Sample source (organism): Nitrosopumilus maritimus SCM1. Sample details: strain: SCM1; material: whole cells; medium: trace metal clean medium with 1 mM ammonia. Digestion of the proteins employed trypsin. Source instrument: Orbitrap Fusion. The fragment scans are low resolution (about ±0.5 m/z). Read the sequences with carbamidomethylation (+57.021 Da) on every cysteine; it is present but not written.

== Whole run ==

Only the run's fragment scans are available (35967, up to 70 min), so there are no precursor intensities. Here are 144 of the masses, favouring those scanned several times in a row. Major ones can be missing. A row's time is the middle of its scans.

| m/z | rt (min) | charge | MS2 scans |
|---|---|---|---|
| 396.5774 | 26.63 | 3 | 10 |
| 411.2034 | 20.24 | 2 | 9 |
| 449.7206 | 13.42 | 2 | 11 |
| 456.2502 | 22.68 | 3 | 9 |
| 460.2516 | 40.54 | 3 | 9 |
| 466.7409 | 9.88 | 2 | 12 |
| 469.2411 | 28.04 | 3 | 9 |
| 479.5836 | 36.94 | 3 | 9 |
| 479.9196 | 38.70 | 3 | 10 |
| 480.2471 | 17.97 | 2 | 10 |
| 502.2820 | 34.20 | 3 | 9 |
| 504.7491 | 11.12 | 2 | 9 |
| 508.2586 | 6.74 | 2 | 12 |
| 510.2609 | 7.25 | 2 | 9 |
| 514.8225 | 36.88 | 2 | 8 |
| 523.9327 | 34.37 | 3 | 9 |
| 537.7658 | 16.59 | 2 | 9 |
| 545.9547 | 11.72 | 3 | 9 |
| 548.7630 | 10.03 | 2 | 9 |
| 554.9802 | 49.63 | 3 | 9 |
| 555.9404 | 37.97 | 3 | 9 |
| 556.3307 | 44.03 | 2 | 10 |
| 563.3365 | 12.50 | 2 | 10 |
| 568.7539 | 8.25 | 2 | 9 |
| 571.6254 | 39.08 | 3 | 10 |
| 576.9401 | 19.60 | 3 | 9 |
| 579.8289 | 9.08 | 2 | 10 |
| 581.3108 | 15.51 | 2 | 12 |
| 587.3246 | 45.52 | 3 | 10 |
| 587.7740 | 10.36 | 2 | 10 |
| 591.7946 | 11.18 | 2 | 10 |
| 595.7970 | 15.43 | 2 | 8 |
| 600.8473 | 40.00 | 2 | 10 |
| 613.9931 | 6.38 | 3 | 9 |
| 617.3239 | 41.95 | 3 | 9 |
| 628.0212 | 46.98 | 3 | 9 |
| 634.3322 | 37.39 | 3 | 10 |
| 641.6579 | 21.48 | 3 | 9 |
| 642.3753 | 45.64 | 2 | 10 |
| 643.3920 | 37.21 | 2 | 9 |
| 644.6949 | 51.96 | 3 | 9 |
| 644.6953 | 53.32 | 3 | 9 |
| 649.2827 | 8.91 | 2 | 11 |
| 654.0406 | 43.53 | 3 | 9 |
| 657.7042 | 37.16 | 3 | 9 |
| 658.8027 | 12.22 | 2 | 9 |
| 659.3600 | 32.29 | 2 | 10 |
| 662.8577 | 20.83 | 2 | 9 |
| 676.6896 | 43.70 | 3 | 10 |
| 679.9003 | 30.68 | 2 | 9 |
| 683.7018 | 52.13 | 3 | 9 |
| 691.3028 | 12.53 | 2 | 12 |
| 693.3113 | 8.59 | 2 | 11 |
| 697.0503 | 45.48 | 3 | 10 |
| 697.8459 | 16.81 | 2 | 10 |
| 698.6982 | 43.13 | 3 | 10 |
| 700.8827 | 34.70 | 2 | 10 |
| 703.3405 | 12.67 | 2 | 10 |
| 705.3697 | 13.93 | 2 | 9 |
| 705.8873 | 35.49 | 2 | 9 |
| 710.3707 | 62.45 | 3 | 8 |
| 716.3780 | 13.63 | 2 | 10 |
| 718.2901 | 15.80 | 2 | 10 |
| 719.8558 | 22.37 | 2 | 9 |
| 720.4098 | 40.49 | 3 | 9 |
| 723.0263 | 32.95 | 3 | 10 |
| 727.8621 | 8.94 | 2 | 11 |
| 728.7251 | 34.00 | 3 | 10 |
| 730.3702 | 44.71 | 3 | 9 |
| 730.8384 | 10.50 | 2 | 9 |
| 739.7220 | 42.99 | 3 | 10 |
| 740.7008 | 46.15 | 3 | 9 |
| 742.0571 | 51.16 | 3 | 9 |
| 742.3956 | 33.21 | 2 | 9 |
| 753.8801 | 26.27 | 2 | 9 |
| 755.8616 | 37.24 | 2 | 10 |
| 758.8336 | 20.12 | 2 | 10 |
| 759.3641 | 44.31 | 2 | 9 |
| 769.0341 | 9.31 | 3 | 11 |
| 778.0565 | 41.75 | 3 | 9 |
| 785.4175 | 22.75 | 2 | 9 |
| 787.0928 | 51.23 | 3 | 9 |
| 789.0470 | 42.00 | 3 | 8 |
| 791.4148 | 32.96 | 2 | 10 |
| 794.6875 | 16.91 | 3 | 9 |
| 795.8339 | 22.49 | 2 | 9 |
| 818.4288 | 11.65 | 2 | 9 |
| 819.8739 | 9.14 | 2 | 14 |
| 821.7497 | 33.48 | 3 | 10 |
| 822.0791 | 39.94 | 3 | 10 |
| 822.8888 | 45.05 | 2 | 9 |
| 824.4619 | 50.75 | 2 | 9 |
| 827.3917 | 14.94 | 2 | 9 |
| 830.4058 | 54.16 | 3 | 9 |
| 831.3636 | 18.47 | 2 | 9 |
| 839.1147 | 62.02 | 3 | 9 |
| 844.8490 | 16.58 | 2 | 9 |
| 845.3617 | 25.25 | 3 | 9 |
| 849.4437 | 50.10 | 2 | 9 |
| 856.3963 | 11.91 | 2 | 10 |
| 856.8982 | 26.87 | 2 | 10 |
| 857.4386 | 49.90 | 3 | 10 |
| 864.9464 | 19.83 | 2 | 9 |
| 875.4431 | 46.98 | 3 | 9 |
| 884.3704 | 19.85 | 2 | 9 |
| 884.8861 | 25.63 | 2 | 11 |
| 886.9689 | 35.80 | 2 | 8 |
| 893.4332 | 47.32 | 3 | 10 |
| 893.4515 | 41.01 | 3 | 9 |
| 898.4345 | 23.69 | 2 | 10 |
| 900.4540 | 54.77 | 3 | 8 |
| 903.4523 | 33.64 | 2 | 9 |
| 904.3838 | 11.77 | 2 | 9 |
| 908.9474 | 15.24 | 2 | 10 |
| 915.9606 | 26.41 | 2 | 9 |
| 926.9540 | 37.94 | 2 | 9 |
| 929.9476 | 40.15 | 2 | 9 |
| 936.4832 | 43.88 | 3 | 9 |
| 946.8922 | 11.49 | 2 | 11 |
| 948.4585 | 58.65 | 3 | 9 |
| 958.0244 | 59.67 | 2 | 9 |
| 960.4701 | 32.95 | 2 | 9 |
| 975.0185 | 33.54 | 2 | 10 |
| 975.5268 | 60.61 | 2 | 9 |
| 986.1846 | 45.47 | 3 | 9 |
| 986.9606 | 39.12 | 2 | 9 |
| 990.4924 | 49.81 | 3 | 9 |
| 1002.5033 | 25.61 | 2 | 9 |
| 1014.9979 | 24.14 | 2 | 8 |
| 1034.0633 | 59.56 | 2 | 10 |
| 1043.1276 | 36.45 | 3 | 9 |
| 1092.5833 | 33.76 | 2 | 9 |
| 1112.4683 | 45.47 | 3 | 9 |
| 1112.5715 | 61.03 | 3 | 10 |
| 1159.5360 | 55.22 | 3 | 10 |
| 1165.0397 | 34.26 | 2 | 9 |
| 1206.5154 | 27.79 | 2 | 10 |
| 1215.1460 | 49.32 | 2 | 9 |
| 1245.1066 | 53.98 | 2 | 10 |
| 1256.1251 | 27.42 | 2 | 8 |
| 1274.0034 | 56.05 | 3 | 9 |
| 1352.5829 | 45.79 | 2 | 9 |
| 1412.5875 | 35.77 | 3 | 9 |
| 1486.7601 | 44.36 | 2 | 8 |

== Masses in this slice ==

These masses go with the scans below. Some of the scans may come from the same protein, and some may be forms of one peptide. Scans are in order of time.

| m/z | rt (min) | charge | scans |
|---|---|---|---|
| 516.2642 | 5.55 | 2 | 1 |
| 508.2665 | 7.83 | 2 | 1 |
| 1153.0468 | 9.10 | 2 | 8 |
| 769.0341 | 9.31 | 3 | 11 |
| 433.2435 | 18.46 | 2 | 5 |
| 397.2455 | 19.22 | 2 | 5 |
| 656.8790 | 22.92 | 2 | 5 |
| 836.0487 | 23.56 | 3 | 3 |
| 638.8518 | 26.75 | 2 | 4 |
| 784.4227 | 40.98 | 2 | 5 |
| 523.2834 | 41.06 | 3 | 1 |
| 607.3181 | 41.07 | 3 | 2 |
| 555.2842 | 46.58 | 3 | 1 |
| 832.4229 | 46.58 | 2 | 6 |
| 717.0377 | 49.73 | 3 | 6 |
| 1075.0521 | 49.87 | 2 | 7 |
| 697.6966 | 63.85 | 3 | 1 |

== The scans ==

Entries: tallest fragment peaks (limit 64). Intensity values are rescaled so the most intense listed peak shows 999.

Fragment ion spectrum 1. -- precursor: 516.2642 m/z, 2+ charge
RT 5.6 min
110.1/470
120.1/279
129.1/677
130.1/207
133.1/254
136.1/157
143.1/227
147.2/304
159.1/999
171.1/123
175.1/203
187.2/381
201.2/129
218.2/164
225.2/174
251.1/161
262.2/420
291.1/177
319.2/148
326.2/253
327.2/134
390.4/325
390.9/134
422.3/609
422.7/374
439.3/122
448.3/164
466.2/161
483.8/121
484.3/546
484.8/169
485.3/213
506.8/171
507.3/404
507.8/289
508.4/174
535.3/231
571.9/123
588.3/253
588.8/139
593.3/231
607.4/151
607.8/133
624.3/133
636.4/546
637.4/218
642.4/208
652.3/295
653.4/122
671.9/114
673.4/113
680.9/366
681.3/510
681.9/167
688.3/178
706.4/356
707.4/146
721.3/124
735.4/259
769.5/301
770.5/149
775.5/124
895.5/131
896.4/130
Interpreted peaks: y1 at 147.2 | y2 at 218.2 | y5 at 593.3 | y6 at 706.4 | y7^2+ at 422.3 | b3 at 326.2 | b4 at 439.3 | y1-H2O at 129.1 | y2-NH3 at 201.2 | b2-H2O at 171.1 | parent-H2O^2+ at 507.3 | H immonium at 110.1 | y6 13C at 707.4
Ranking: {"STHLEVM(+15.99)AK": 0.99}

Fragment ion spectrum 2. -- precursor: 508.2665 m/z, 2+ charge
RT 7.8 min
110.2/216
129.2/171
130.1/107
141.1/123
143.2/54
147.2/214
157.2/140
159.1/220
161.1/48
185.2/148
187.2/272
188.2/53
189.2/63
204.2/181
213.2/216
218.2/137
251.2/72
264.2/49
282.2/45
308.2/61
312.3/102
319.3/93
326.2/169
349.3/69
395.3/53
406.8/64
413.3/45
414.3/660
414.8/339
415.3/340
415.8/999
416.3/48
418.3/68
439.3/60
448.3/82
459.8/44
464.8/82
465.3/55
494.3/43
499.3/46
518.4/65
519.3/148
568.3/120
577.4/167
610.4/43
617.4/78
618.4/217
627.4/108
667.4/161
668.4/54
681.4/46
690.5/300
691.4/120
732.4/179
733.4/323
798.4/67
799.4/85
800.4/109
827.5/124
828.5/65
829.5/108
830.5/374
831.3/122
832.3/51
Against scan 1, this peptide measures about 16.00 Da lighter. Shared peaks include that scan's b3, b4, y1 and y2. Moved by the same mass, divided by the ion's charge: scan 1's y5 to 577.4, y6 to 690.5, y7^2+ to 414.3.
Interpreted peaks: y1 at 147.2 | y2 at 218.2 | y3 at 349.3 | y4 at 448.3 | y5 at 577.4 | y6 at 690.5 | y7 at 827.5 | y7^2+ at 414.3 | y8^2+ at 464.8 | b2 at 189.2 | b3 at 326.2 | b4 at 439.3 | b5 at 568.3 | b6 at 667.4 | b7 at 798.4 | y1-H2O at 129.2 | b3-H2O at 308.2 | a2 at 161.1 | parent-H2O^2+ at 499.3 | H immonium at 110.2 | b6 13C at 668.4 | y6 13C at 691.4 | y7 13C at 828.5
Ranking: {"STHLEVMAK": 0.99}

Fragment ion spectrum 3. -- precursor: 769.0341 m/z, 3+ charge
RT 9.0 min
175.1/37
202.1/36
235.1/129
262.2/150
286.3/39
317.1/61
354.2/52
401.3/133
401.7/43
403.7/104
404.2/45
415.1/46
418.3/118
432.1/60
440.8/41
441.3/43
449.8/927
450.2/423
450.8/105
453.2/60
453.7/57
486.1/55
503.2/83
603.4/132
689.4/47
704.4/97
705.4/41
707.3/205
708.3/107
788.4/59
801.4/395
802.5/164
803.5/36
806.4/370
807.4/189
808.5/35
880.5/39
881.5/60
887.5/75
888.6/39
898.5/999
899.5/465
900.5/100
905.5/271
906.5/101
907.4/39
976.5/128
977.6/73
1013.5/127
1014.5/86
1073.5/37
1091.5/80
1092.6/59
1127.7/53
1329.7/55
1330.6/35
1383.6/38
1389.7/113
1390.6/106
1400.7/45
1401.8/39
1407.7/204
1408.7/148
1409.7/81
Interpreted peaks: y1 at 175.1 | y2 at 262.2 | y4 at 418.3 | y6 at 603.4 | y7 at 704.4 | y8 at 801.4 | y9 at 898.5 | y9^2+ at 449.8 | y10 at 1013.5 | y11 at 1127.7 | y13 at 1329.7 | y14 at 1400.7 | b2 at 235.1 | b7 at 707.3 | b7^2+ at 354.2 | b8 at 806.4 | b8^2+ at 403.7 | b9 at 905.5 | b9^2+ at 453.2 | b10 at 976.5 | b11 at 1091.5 | b14 at 1407.7 | y9-NH3 at 881.5 | y14-NH3 at 1383.6 | b7-H2O at 689.4 | b8-H2O at 788.4 | b9-H2O at 887.5 | b11-H2O at 1073.5 | b14-H2O at 1389.7 | y4-NH3 or y8^2+ at 401.3 | y7 13C at 705.4 | b7 13C at 708.3 | y8 13C at 802.5 | b8 13C at 807.4 | b9-H2O 13C at 888.6 | y9 13C at 899.5 | b9 13C at 906.5 | b10 13C at 977.6 | y10 13C at 1014.5 | b11 13C at 1092.6 | y13 13C at 1330.6 | b14-H2O 13C at 1390.6 | y14 13C at 1401.8 | b14 13C at 1408.7
Ranking: {"HPTAGQDVVADSNDPPTGQGVSR": 0.99}

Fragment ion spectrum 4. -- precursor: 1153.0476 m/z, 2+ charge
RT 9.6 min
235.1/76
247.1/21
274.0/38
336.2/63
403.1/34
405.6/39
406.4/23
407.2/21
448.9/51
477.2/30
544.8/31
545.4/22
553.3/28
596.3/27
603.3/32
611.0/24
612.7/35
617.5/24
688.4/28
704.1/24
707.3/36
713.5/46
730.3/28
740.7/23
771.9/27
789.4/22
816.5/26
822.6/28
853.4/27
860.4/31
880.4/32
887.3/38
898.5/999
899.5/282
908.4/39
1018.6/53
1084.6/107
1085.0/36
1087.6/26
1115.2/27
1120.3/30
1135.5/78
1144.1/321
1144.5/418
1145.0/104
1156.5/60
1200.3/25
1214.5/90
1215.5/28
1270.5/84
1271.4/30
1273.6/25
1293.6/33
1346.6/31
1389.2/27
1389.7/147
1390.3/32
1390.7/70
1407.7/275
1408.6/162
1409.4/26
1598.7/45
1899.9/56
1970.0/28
The same neutral mass as scan 3, in a different charge state. The peaks in common include scan 3's b2, b7, b14, y6 and y9.
Interpreted peaks: y6 at 603.3 | y9 at 898.5 | y12 at 1214.5 | y16 at 1598.7 | y20 at 1970.0 | y22^2+ at 1084.6 | b2 at 235.1 | b3 at 336.2 | b7 at 707.3 | b14 at 1407.7 | b8-NH3 at 789.4 | b9-H2O at 887.3 | b14-H2O at 1389.7 | parent-H2O^2+ at 1144.1 | y9 13C at 899.5 | y12 13C at 1215.5 | b14 13C at 1408.6
Ranking: {"HPTAGQDVVADSNDPPTGQGVSR": 0.90}

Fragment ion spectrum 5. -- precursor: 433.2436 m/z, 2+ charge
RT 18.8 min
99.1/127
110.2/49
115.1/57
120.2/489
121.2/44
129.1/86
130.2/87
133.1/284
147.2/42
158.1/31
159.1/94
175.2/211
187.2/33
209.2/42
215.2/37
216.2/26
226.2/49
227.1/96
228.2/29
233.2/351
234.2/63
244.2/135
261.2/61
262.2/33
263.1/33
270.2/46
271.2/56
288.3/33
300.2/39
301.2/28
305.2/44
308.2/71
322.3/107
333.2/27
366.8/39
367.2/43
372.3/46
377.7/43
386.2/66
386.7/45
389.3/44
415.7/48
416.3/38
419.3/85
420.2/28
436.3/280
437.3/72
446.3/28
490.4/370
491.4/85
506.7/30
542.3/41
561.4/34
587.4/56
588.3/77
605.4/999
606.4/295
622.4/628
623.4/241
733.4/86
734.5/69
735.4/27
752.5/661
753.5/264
Interpreted peaks: y1 at 175.2 | y2 at 288.3 | y3 at 389.3 | y4 at 490.4 | y5 at 605.4 | y6 at 752.5 | b2 at 261.2 | y1-NH3 at 158.1 | y2-H2O at 270.2 | y2-NH3 at 271.2 | y3-NH3 at 372.3 | y5-H2O at 587.4 | a2 at 233.2 | F immonium at 120.2 | y4 13C at 491.4 | y5 13C at 606.4 | y6 13C at 753.5
Ranking: {"IFDTTLR": 0.90}

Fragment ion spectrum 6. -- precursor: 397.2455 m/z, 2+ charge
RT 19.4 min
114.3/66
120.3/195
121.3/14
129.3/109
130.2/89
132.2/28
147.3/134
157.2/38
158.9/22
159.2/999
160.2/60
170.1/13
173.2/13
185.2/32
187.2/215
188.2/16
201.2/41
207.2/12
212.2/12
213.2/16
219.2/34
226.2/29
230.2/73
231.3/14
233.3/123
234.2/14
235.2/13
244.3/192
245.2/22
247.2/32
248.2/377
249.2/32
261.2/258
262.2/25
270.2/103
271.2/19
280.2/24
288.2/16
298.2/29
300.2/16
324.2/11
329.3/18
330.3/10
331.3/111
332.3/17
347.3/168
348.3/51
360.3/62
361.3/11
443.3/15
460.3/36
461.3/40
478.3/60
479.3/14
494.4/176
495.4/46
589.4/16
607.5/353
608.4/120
Interpreted peaks: y1 at 147.3 | y2 at 248.2 | y3 at 347.3 | y4 at 494.4 | y5 at 607.5 | b2 at 187.2 | y1-H2O at 129.3 | y2-H2O at 230.2 | a2 at 159.2 | F immonium at 120.3 | y4 13C at 495.4 | y5 13C at 608.4
Ranking: {"SVLFVTK": 0.99}

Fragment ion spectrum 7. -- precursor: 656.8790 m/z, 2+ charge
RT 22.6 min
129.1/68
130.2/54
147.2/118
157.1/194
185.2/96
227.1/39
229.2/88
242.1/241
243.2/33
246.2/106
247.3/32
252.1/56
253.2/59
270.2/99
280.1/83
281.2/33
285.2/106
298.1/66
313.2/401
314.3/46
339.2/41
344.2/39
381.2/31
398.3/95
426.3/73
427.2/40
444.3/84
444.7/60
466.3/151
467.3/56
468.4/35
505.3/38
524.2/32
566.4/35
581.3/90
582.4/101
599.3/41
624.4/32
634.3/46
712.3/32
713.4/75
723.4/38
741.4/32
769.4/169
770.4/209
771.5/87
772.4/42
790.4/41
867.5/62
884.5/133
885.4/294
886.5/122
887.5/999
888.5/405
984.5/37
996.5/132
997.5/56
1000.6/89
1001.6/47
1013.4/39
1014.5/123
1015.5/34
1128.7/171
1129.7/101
Interpreted peaks: y1 at 147.2 | y2 at 246.2 | y6 at 634.3 | y9 at 887.5 | y9^2+ at 444.3 | y10 at 1000.6 | y12 at 1128.7 | b2 at 185.2 | b3 at 242.1 | b4 at 313.2 | b5 at 426.3 | y1-H2O at 129.1 | y2-NH3 at 229.2 | a2 at 157.1 | a4 at 285.2 | a5 at 398.3 | y9 13C at 888.5 | y10 13C at 1001.6 | y12 13C at 1129.7
Ranking: {"AIGALPGVEATSVK": 0.99}

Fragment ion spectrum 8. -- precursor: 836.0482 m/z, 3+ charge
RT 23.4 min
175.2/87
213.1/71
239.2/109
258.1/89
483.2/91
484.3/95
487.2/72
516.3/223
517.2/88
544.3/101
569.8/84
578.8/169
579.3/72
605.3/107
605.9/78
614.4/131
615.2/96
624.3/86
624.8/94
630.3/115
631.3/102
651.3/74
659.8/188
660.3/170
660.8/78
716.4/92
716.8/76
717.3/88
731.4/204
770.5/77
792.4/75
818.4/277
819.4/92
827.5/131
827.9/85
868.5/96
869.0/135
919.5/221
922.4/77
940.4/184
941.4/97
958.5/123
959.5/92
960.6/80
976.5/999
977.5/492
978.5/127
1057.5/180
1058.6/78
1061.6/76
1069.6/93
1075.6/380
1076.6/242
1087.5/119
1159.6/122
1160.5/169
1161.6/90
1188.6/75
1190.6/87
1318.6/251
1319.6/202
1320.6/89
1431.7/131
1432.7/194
Interpreted peaks: y1 at 175.2 | y4 at 516.3 | y5 at 630.3 | y6 at 731.4 | y7 at 818.4 | y8 at 919.5 | y9 at 976.5 | y10 at 1075.6 | y11 at 1188.6 | y22^2+ at 1160.5 | b3 at 258.1 | b7 at 651.3 | b10 at 940.4 | b11 at 1087.5 | b11^2+ at 544.3 | b12^2+ at 624.3 | b13 at 1318.6 | b13^2+ at 659.8 | b14 at 1431.7 | b14^2+ at 716.4 | y9-H2O at 958.5 | y10-H2O at 1057.5 | b10-H2O at 922.4 | b11-H2O at 1069.6 | y4 13C at 517.2 | y7 13C at 819.4 | b10 13C at 941.4 | y9 13C at 977.5 | y10 13C at 1076.6 | b13 13C at 1319.6
Ranking: {"DAAQAGHSTTFCAIVGTSTNPEDR": 0.99}

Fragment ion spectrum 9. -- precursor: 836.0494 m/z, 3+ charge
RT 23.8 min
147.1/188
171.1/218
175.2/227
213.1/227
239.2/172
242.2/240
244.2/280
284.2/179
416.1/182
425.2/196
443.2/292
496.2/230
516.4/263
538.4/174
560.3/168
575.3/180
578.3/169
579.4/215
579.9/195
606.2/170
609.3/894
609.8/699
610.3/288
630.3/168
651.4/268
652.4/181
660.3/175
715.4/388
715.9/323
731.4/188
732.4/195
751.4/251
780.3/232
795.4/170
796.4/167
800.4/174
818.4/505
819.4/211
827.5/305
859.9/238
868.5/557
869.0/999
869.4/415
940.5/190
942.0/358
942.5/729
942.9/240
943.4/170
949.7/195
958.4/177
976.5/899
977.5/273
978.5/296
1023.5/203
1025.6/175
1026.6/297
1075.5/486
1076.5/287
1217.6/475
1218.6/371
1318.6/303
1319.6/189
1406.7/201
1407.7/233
Same precursor as scan 8 and at about the same time. Recurring here: that scan's b13, y1, y4, y5, y6, y7, y9 and y10.
Interpreted peaks: y1 at 175.2 | y4 at 516.4 | y5 at 630.3 | y6 at 731.4 | y7 at 818.4 | y9 at 976.5 | y10 at 1075.5 | y10^2+ at 538.4 | y19^2+ at 1025.6 | b7 at 651.4 | b10 at 940.5 | b13 at 1318.6 | y7-H2O at 800.4 | y9-H2O at 958.4 | b6-H2O at 496.2 | y7 13C at 819.4 | y9 13C at 977.5 | y10 13C at 1076.5 | b13 13C at 1319.6
Ranking: {"DAAQAGHSTTFCAIVGTSTNPEDR": 0.90}

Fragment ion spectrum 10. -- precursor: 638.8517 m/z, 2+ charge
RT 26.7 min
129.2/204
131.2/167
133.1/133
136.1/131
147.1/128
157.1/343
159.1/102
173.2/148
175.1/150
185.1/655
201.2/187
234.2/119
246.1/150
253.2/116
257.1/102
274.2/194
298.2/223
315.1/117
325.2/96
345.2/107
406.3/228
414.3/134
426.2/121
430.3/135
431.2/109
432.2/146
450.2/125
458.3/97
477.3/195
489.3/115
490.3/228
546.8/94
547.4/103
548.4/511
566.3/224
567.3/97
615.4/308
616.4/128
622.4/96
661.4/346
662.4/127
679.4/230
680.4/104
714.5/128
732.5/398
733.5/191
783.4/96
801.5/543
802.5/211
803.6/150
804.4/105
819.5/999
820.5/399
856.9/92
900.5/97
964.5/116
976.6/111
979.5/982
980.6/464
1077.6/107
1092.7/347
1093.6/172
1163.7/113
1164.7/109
Interpreted peaks: y1 at 147.1 | y2 at 234.2 | y4 at 406.3 | y5 at 477.3 | y6 at 548.4 | y7 at 661.4 | y8 at 732.5 | y9 at 819.5 | y10 at 979.5 | y10^2+ at 490.3 | y11 at 1092.7 | y11^2+ at 546.8 | y12 at 1163.7 | b2 at 185.1 | b3 at 298.2 | b4 at 458.3 | y1-H2O at 129.2 | y8-H2O at 714.5 | a2 at 157.1 | a4 at 430.3 | y7 13C at 662.4 | y8 13C at 733.5 | y9 13C at 820.5 | y10 13C at 980.6 | y11 13C at 1093.6
Ranking: {"LALCSAIAATASK": 0.99}

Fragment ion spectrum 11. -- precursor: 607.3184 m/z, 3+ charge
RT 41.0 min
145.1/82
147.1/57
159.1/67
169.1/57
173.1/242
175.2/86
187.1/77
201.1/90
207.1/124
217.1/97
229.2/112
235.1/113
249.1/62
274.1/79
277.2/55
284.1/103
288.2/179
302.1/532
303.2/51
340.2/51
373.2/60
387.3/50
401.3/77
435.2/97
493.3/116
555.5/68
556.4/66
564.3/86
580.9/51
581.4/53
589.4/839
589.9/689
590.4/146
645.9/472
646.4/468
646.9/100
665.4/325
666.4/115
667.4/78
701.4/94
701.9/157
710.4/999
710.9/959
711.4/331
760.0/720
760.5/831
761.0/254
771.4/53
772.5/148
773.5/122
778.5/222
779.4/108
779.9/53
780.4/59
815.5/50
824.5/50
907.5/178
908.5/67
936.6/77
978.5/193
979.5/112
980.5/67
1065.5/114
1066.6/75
Interpreted peaks: y1 at 175.2 | y4^2+ at 288.2 | y10^2+ at 589.4 | y11^2+ at 645.9 | y12^2+ at 710.4 | y13^2+ at 760.0 | y14^2+ at 824.5 | b2 at 173.1 | b3 at 302.1 | b4 at 401.3 | y12-H2O^2+ at 701.4 | b3-H2O at 284.1 | a2 at 145.1 | a3 at 274.1
Ranking: {"DGEVELPAVFSTPFRR": 0.90}

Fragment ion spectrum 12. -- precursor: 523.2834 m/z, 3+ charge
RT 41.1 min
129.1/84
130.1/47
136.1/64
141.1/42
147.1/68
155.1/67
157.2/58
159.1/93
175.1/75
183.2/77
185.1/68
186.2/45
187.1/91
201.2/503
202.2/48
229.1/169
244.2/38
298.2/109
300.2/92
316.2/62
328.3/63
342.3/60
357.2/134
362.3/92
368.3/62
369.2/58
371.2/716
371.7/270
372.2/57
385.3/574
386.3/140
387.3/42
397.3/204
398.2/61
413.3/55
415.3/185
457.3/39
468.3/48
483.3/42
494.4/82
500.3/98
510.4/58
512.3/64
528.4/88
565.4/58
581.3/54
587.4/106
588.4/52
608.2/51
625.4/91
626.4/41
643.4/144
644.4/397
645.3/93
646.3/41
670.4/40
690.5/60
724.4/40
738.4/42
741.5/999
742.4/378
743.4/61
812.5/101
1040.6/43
Interpreted peaks: y1 at 175.1 | y3 at 385.3 | y4 at 500.3 | y5 at 587.4 | y6 at 644.4 | y7 at 741.5 | y7^2+ at 371.2 | y8 at 812.5 | y10 at 1040.6 | y13^2+ at 670.4 | b2 at 229.1 | b3 at 316.2 | b4 at 415.3 | b5 at 528.4 | b6 at 643.4 | y1-H2O at 157.2 | y3-NH3 at 368.3 | y4-NH3 at 483.3 | y7-NH3 at 724.4 | y7-H2O^2+ at 362.3 | b3-H2O at 298.2 | b4-H2O at 397.3 | b5-H2O at 510.4 | b6-H2O at 625.4 | b7-H2O at 738.4 | a2 at 201.2 | y3 13C at 386.3 | b4-H2O 13C at 398.2 | y5 13C at 588.4 | y6 13C at 645.3 | y7 13C at 742.4
Ranking: {"DLSVLDLAPGSDPIR": 0.99}

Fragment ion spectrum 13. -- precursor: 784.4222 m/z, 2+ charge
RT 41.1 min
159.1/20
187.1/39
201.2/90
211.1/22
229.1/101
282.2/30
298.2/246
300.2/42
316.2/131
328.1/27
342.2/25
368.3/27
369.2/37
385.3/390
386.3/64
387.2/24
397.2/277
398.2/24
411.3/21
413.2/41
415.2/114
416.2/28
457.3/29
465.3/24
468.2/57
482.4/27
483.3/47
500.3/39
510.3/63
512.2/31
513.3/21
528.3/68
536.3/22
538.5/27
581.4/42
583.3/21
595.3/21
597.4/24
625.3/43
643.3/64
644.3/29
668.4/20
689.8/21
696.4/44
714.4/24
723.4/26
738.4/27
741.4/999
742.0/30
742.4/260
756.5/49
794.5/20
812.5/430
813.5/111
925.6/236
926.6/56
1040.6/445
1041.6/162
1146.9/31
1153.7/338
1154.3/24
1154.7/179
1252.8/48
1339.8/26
The same neutral mass as scan 12, at another charge and at about the same time. The peaks in common include that scan's b4, b5, b6, y3, y6, y7, y8 and y10.
Interpreted peaks: y3 at 385.3 | y6 at 644.3 | y7 at 741.4 | y8 at 812.5 | y9 at 925.6 | y10 at 1040.6 | y11 at 1153.7 | y12 at 1252.8 | y13 at 1339.8 | b2 at 229.1 | b3 at 316.2 | b4 at 415.2 | b5 at 528.3 | b6 at 643.3 | b7 at 756.5 | y3-NH3 at 368.3 | y4-H2O at 482.4 | y4-NH3 at 483.3 | y7-H2O at 723.4 | y8-H2O at 794.5 | b2-H2O at 211.1 | b3-H2O at 298.2 | b4-H2O at 397.2 | b5-H2O at 510.3 | b6-H2O at 625.3 | b7-H2O at 738.4 | a2 at 201.2 | y3 13C at 386.3 | b4-H2O 13C at 398.2 | b4 13C at 416.2 | y8 13C at 813.5 | y9 13C at 926.6 | y10 13C at 1041.6
Ranking: {"DLSVLDLAPGSDPIR": 0.99}

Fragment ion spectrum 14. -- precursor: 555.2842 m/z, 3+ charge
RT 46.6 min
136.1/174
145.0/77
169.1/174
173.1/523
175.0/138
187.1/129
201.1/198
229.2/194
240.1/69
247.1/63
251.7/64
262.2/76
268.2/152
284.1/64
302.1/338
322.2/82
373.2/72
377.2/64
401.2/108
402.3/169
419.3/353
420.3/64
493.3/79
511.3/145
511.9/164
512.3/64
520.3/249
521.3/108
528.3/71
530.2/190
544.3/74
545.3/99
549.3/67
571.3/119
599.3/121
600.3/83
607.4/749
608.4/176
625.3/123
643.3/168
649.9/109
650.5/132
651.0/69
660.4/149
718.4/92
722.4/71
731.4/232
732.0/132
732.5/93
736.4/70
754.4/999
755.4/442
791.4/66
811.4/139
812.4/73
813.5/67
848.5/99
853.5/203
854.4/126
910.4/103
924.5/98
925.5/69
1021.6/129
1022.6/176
Against scan 11, this peptide measures about 156.10 Da lighter. Shared peaks include scan 11's b2, b3, b4 and y1. Moved by the same mass, divided by the ion's charge: scan 11's y10^2+ to 511.3 (y9^2+ here).
Interpreted peaks: y1 at 175.0 | y2 at 322.2 | y3 at 419.3 | y4 at 520.3 | y5 at 607.4 | y6 at 754.4 | y7 at 853.5 | y8 at 924.5 | y9 at 1021.6 | y9^2+ at 511.3 | b2 at 173.1 | b3 at 302.1 | b4 at 401.2 | b5 at 530.2 | b6 at 643.3 | b8 at 811.4 | b9 at 910.4 | y3-NH3 at 402.3 | b3-H2O at 284.1 | b6-H2O at 625.3 | b7-H2O at 722.4 | a2 at 145.0 | parent-H2O^3+ at 549.3 | y3 13C at 420.3 | y4 13C at 521.3 | y5 13C at 608.4 | y6 13C at 755.4 | b8 13C at 812.4 | y7 13C at 854.4 | y8 13C at 925.5
Ranking: {"DGEVELPAVFSTPFR": 0.99}

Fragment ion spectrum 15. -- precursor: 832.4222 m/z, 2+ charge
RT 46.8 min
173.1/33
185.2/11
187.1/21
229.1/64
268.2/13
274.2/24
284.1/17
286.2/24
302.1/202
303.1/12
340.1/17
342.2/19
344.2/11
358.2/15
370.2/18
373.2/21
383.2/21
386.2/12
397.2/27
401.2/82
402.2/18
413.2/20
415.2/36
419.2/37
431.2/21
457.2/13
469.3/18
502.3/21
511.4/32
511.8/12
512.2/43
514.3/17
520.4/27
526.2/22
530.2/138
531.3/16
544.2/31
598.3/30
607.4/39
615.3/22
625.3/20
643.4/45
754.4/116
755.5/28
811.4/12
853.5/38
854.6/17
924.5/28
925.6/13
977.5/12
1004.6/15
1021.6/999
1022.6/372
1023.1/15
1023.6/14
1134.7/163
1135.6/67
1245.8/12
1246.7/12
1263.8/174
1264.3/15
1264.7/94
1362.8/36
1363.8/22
Same neutral mass as scan 14, at another charge and at about the same time. The peaks in common include that scan's y3, y4, y5, y6, y7, y8, y9 and y9^2+.
Interpreted peaks: y3 at 419.2 | y4 at 520.4 | y5 at 607.4 | y6 at 754.4 | y7 at 853.5 | y8 at 924.5 | y9 at 1021.6 | y9^2+ at 511.4 | y10 at 1134.7 | y11 at 1263.8 | y12 at 1362.8 | b2 at 173.1 | b3 at 302.1 | b4 at 401.2 | b5 at 530.2 | b6 at 643.4 | b8 at 811.4 | b4-H2O at 383.2 | b5-H2O at 512.2 | a3 at 274.2 | a4 at 373.2 | a6 at 615.3 | b5 13C at 531.3 | y6 13C at 755.5 | y7 13C at 854.6 | y8 13C at 925.6 | y9 13C at 1022.6 | y10 13C at 1135.6 | y12 13C at 1363.8
Ranking: {"DGEVELPAVFSTPFR": 0.99}

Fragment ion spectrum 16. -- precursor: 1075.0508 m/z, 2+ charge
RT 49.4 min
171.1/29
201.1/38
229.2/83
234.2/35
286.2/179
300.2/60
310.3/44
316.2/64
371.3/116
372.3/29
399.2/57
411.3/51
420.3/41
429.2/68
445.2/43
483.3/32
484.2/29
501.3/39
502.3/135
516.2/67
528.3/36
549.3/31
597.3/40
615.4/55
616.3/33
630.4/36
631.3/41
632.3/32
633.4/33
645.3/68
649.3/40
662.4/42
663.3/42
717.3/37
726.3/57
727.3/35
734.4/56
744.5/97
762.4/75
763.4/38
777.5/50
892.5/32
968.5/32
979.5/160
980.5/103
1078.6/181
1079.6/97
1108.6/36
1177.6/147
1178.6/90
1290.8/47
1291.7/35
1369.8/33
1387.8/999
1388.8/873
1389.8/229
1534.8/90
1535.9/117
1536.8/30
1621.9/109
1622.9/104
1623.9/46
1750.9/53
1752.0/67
Interpreted peaks: y2 at 234.2 | y4 at 420.3 | y5 at 549.3 | y6 at 662.4 | y7 at 777.5 | y8 at 892.5 | y9 at 979.5 | y10 at 1078.6 | y11 at 1177.6 | y12 at 1290.8 | y13 at 1387.8 | y14 at 1534.8 | y15 at 1621.9 | y16 at 1750.9 | b2 at 229.2 | b3 at 286.2 | b4 at 399.2 | b5 at 528.3 | b6 at 615.4 | b7 at 762.4 | y3-NH3 at 316.2 | y6-NH3 at 645.3 | y13-H2O at 1369.8 | b6-H2O at 597.3 | b7-H2O at 744.5 | a2 at 201.1 | a4 at 371.3 | a7 at 734.4 | b7 13C at 763.4 | y9 13C at 980.5 | y10 13C at 1079.6 | y11 13C at 1178.6 | y12 13C at 1291.7 | y13 13C at 1388.8 | y15 13C at 1622.9 | y16 13C at 1752.0
Ranking: {"VEGIESFPIVVSDDIESVSK": 0.99}

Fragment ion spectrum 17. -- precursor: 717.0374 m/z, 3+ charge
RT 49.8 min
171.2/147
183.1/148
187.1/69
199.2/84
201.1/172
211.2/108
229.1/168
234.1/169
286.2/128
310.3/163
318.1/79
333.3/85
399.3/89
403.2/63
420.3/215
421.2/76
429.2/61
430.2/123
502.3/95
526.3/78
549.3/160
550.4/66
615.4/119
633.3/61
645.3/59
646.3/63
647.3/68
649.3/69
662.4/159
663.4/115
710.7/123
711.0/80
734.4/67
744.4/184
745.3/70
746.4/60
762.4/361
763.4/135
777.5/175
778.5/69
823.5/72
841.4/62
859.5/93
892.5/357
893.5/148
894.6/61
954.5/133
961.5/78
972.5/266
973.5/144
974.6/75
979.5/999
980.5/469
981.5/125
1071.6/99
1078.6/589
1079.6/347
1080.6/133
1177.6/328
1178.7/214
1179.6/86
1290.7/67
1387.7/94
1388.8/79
The same neutral mass as scan 16, at another charge and at about the same time. Recurring here: scan 16's y6, y7, y8, y9, y10, y11, y12 and y13.
Interpreted peaks: y2 at 234.1 | y3 at 333.3 | y4 at 420.3 | y5 at 549.3 | y6 at 662.4 | y7 at 777.5 | y8 at 892.5 | y9 at 979.5 | y10 at 1078.6 | y11 at 1177.6 | y12 at 1290.7 | y12^2+ at 646.3 | y13 at 1387.7 | b2 at 229.1 | b3 at 286.2 | b4 at 399.3 | b6 at 615.4 | b7 at 762.4 | b8 at 859.5 | b8^2+ at 430.2 | b9 at 972.5 | b10 at 1071.6 | y4-NH3 at 403.2 | y6-NH3 at 645.3 | b2-H2O at 211.2 | b8-H2O at 841.4 | b9-H2O at 954.5 | a2 at 201.1 | a7 at 734.4 | b7-H2O or b14^2+ at 744.4 | parent-H2O^3+ at 711.0 | y4 13C at 421.2 | y5 13C at 550.4 | b7 13C at 763.4 | y7 13C at 778.5 | y8 13C at 893.5 | b9 13C at 973.5 | y9 13C at 980.5 | y10 13C at 1079.6 | y11 13C at 1178.7 | y13 13C at 1388.8
Ranking: {"VEGIESFPIVVSDDIESVSK": 0.99}

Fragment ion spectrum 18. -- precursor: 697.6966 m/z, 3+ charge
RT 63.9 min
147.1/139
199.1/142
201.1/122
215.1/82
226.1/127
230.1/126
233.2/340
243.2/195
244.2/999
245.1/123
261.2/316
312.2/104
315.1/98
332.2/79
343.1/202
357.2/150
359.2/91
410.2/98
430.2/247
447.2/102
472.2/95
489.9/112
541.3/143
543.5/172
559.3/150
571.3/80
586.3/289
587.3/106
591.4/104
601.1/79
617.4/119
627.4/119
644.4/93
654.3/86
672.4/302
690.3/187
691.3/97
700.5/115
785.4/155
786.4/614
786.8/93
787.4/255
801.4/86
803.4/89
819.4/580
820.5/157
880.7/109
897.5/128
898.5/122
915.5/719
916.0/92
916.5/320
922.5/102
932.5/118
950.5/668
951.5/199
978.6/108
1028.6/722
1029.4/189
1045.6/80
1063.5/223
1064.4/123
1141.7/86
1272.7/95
Interpreted peaks: y1 at 147.1 | y2 at 244.2 | y3 at 357.2 | y4 at 472.2 | y5 at 586.3 | y7 at 786.4 | y8 at 915.5 | y9 at 1028.6 | y10 at 1141.7 | y10^2+ at 571.3 | y11 at 1272.7 | y16^2+ at 880.7 | b2 at 261.2 | b3 at 332.2 | b4 at 447.2 | b6 at 591.4 | b7 at 690.3 | b8 at 819.4 | b9 at 950.5 | b10 at 1063.5 | y2-H2O at 226.1 | y8-H2O at 897.5 | b2-H2O at 243.2 | b7-H2O at 672.4 | b9-H2O at 932.5 | b12-H2O^2+ at 644.4 | a2 at 233.2 | b8-H2O or b15-H2O^2+ at 801.4 | y5 13C at 587.3 | b7 13C at 691.3 | b8 13C at 820.5 | b9 13C at 951.5 | b10 13C at 1064.4
Ranking: {"LFADSGVEMILESINDIPK": 0.99}

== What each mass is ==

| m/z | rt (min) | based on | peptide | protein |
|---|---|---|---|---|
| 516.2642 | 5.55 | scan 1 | STHLEVM(+15.99)AK | rpl4 |
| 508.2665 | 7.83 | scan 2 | STHLEVMAK | rpl4 |
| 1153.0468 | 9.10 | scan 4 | HPTAGQDVVADSNDPPTGQGVSR | rpl4 |
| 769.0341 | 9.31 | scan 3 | HPTAGQDVVADSNDPPTGQGVSR | rpl4 |
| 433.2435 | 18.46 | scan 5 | IFDTTLR | 2-isopropylmalate synthase (A9A4I8) |
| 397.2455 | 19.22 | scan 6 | SVLFVTK | rpl4 |
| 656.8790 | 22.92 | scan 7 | AIGALPGVEATSVK | rpl4 |
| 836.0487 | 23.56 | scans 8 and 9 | DAAQAGHSTTFCAIVGTSTNPEDR | Haloacid dehalogenase domain protein hydrolase (A9A5X4) |
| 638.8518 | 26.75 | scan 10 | LALCSAIAATASK | rpl4 |
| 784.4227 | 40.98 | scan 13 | DLSVLDLAPGSDPIR | rpl4 |
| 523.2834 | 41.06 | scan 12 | DLSVLDLAPGSDPIR | rpl4 |
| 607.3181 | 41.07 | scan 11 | DGEVELPAVFSTPFRR | rpl4 |
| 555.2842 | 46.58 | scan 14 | DGEVELPAVFSTPFR | rpl4 |
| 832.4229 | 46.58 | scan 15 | DGEVELPAVFSTPFR | rpl4 |
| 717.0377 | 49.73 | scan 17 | VEGIESFPIVVSDDIESVSK | rpl4 |
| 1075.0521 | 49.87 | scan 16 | VEGIESFPIVVSDDIESVSK | rpl4 |
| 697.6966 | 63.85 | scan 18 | LFADSGVEMILESINDIPK | Haloacid dehalogenase domain protein hydrolase (A9A5X4) |

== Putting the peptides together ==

- Scans 1, 2, 3, 4, 6, 7, 10, 11, 12, 13, 14, 15, 16 and 17: 9 peptides of Large ribosomal subunit protein uL4 (rpl4, A9A5J3). These scans cover residues 14-29, 50-72, 119-131, 141-160, 202-208, 216-244 and 261-269 of its 271 residues.
- Scans 8, 9 and 18: 2 peptides of Haloacid dehalogenase domain protein hydrolase (Nmar_1556, A9A5X4). These scans cover residues 257-280 and 283-301 of its 306 residues.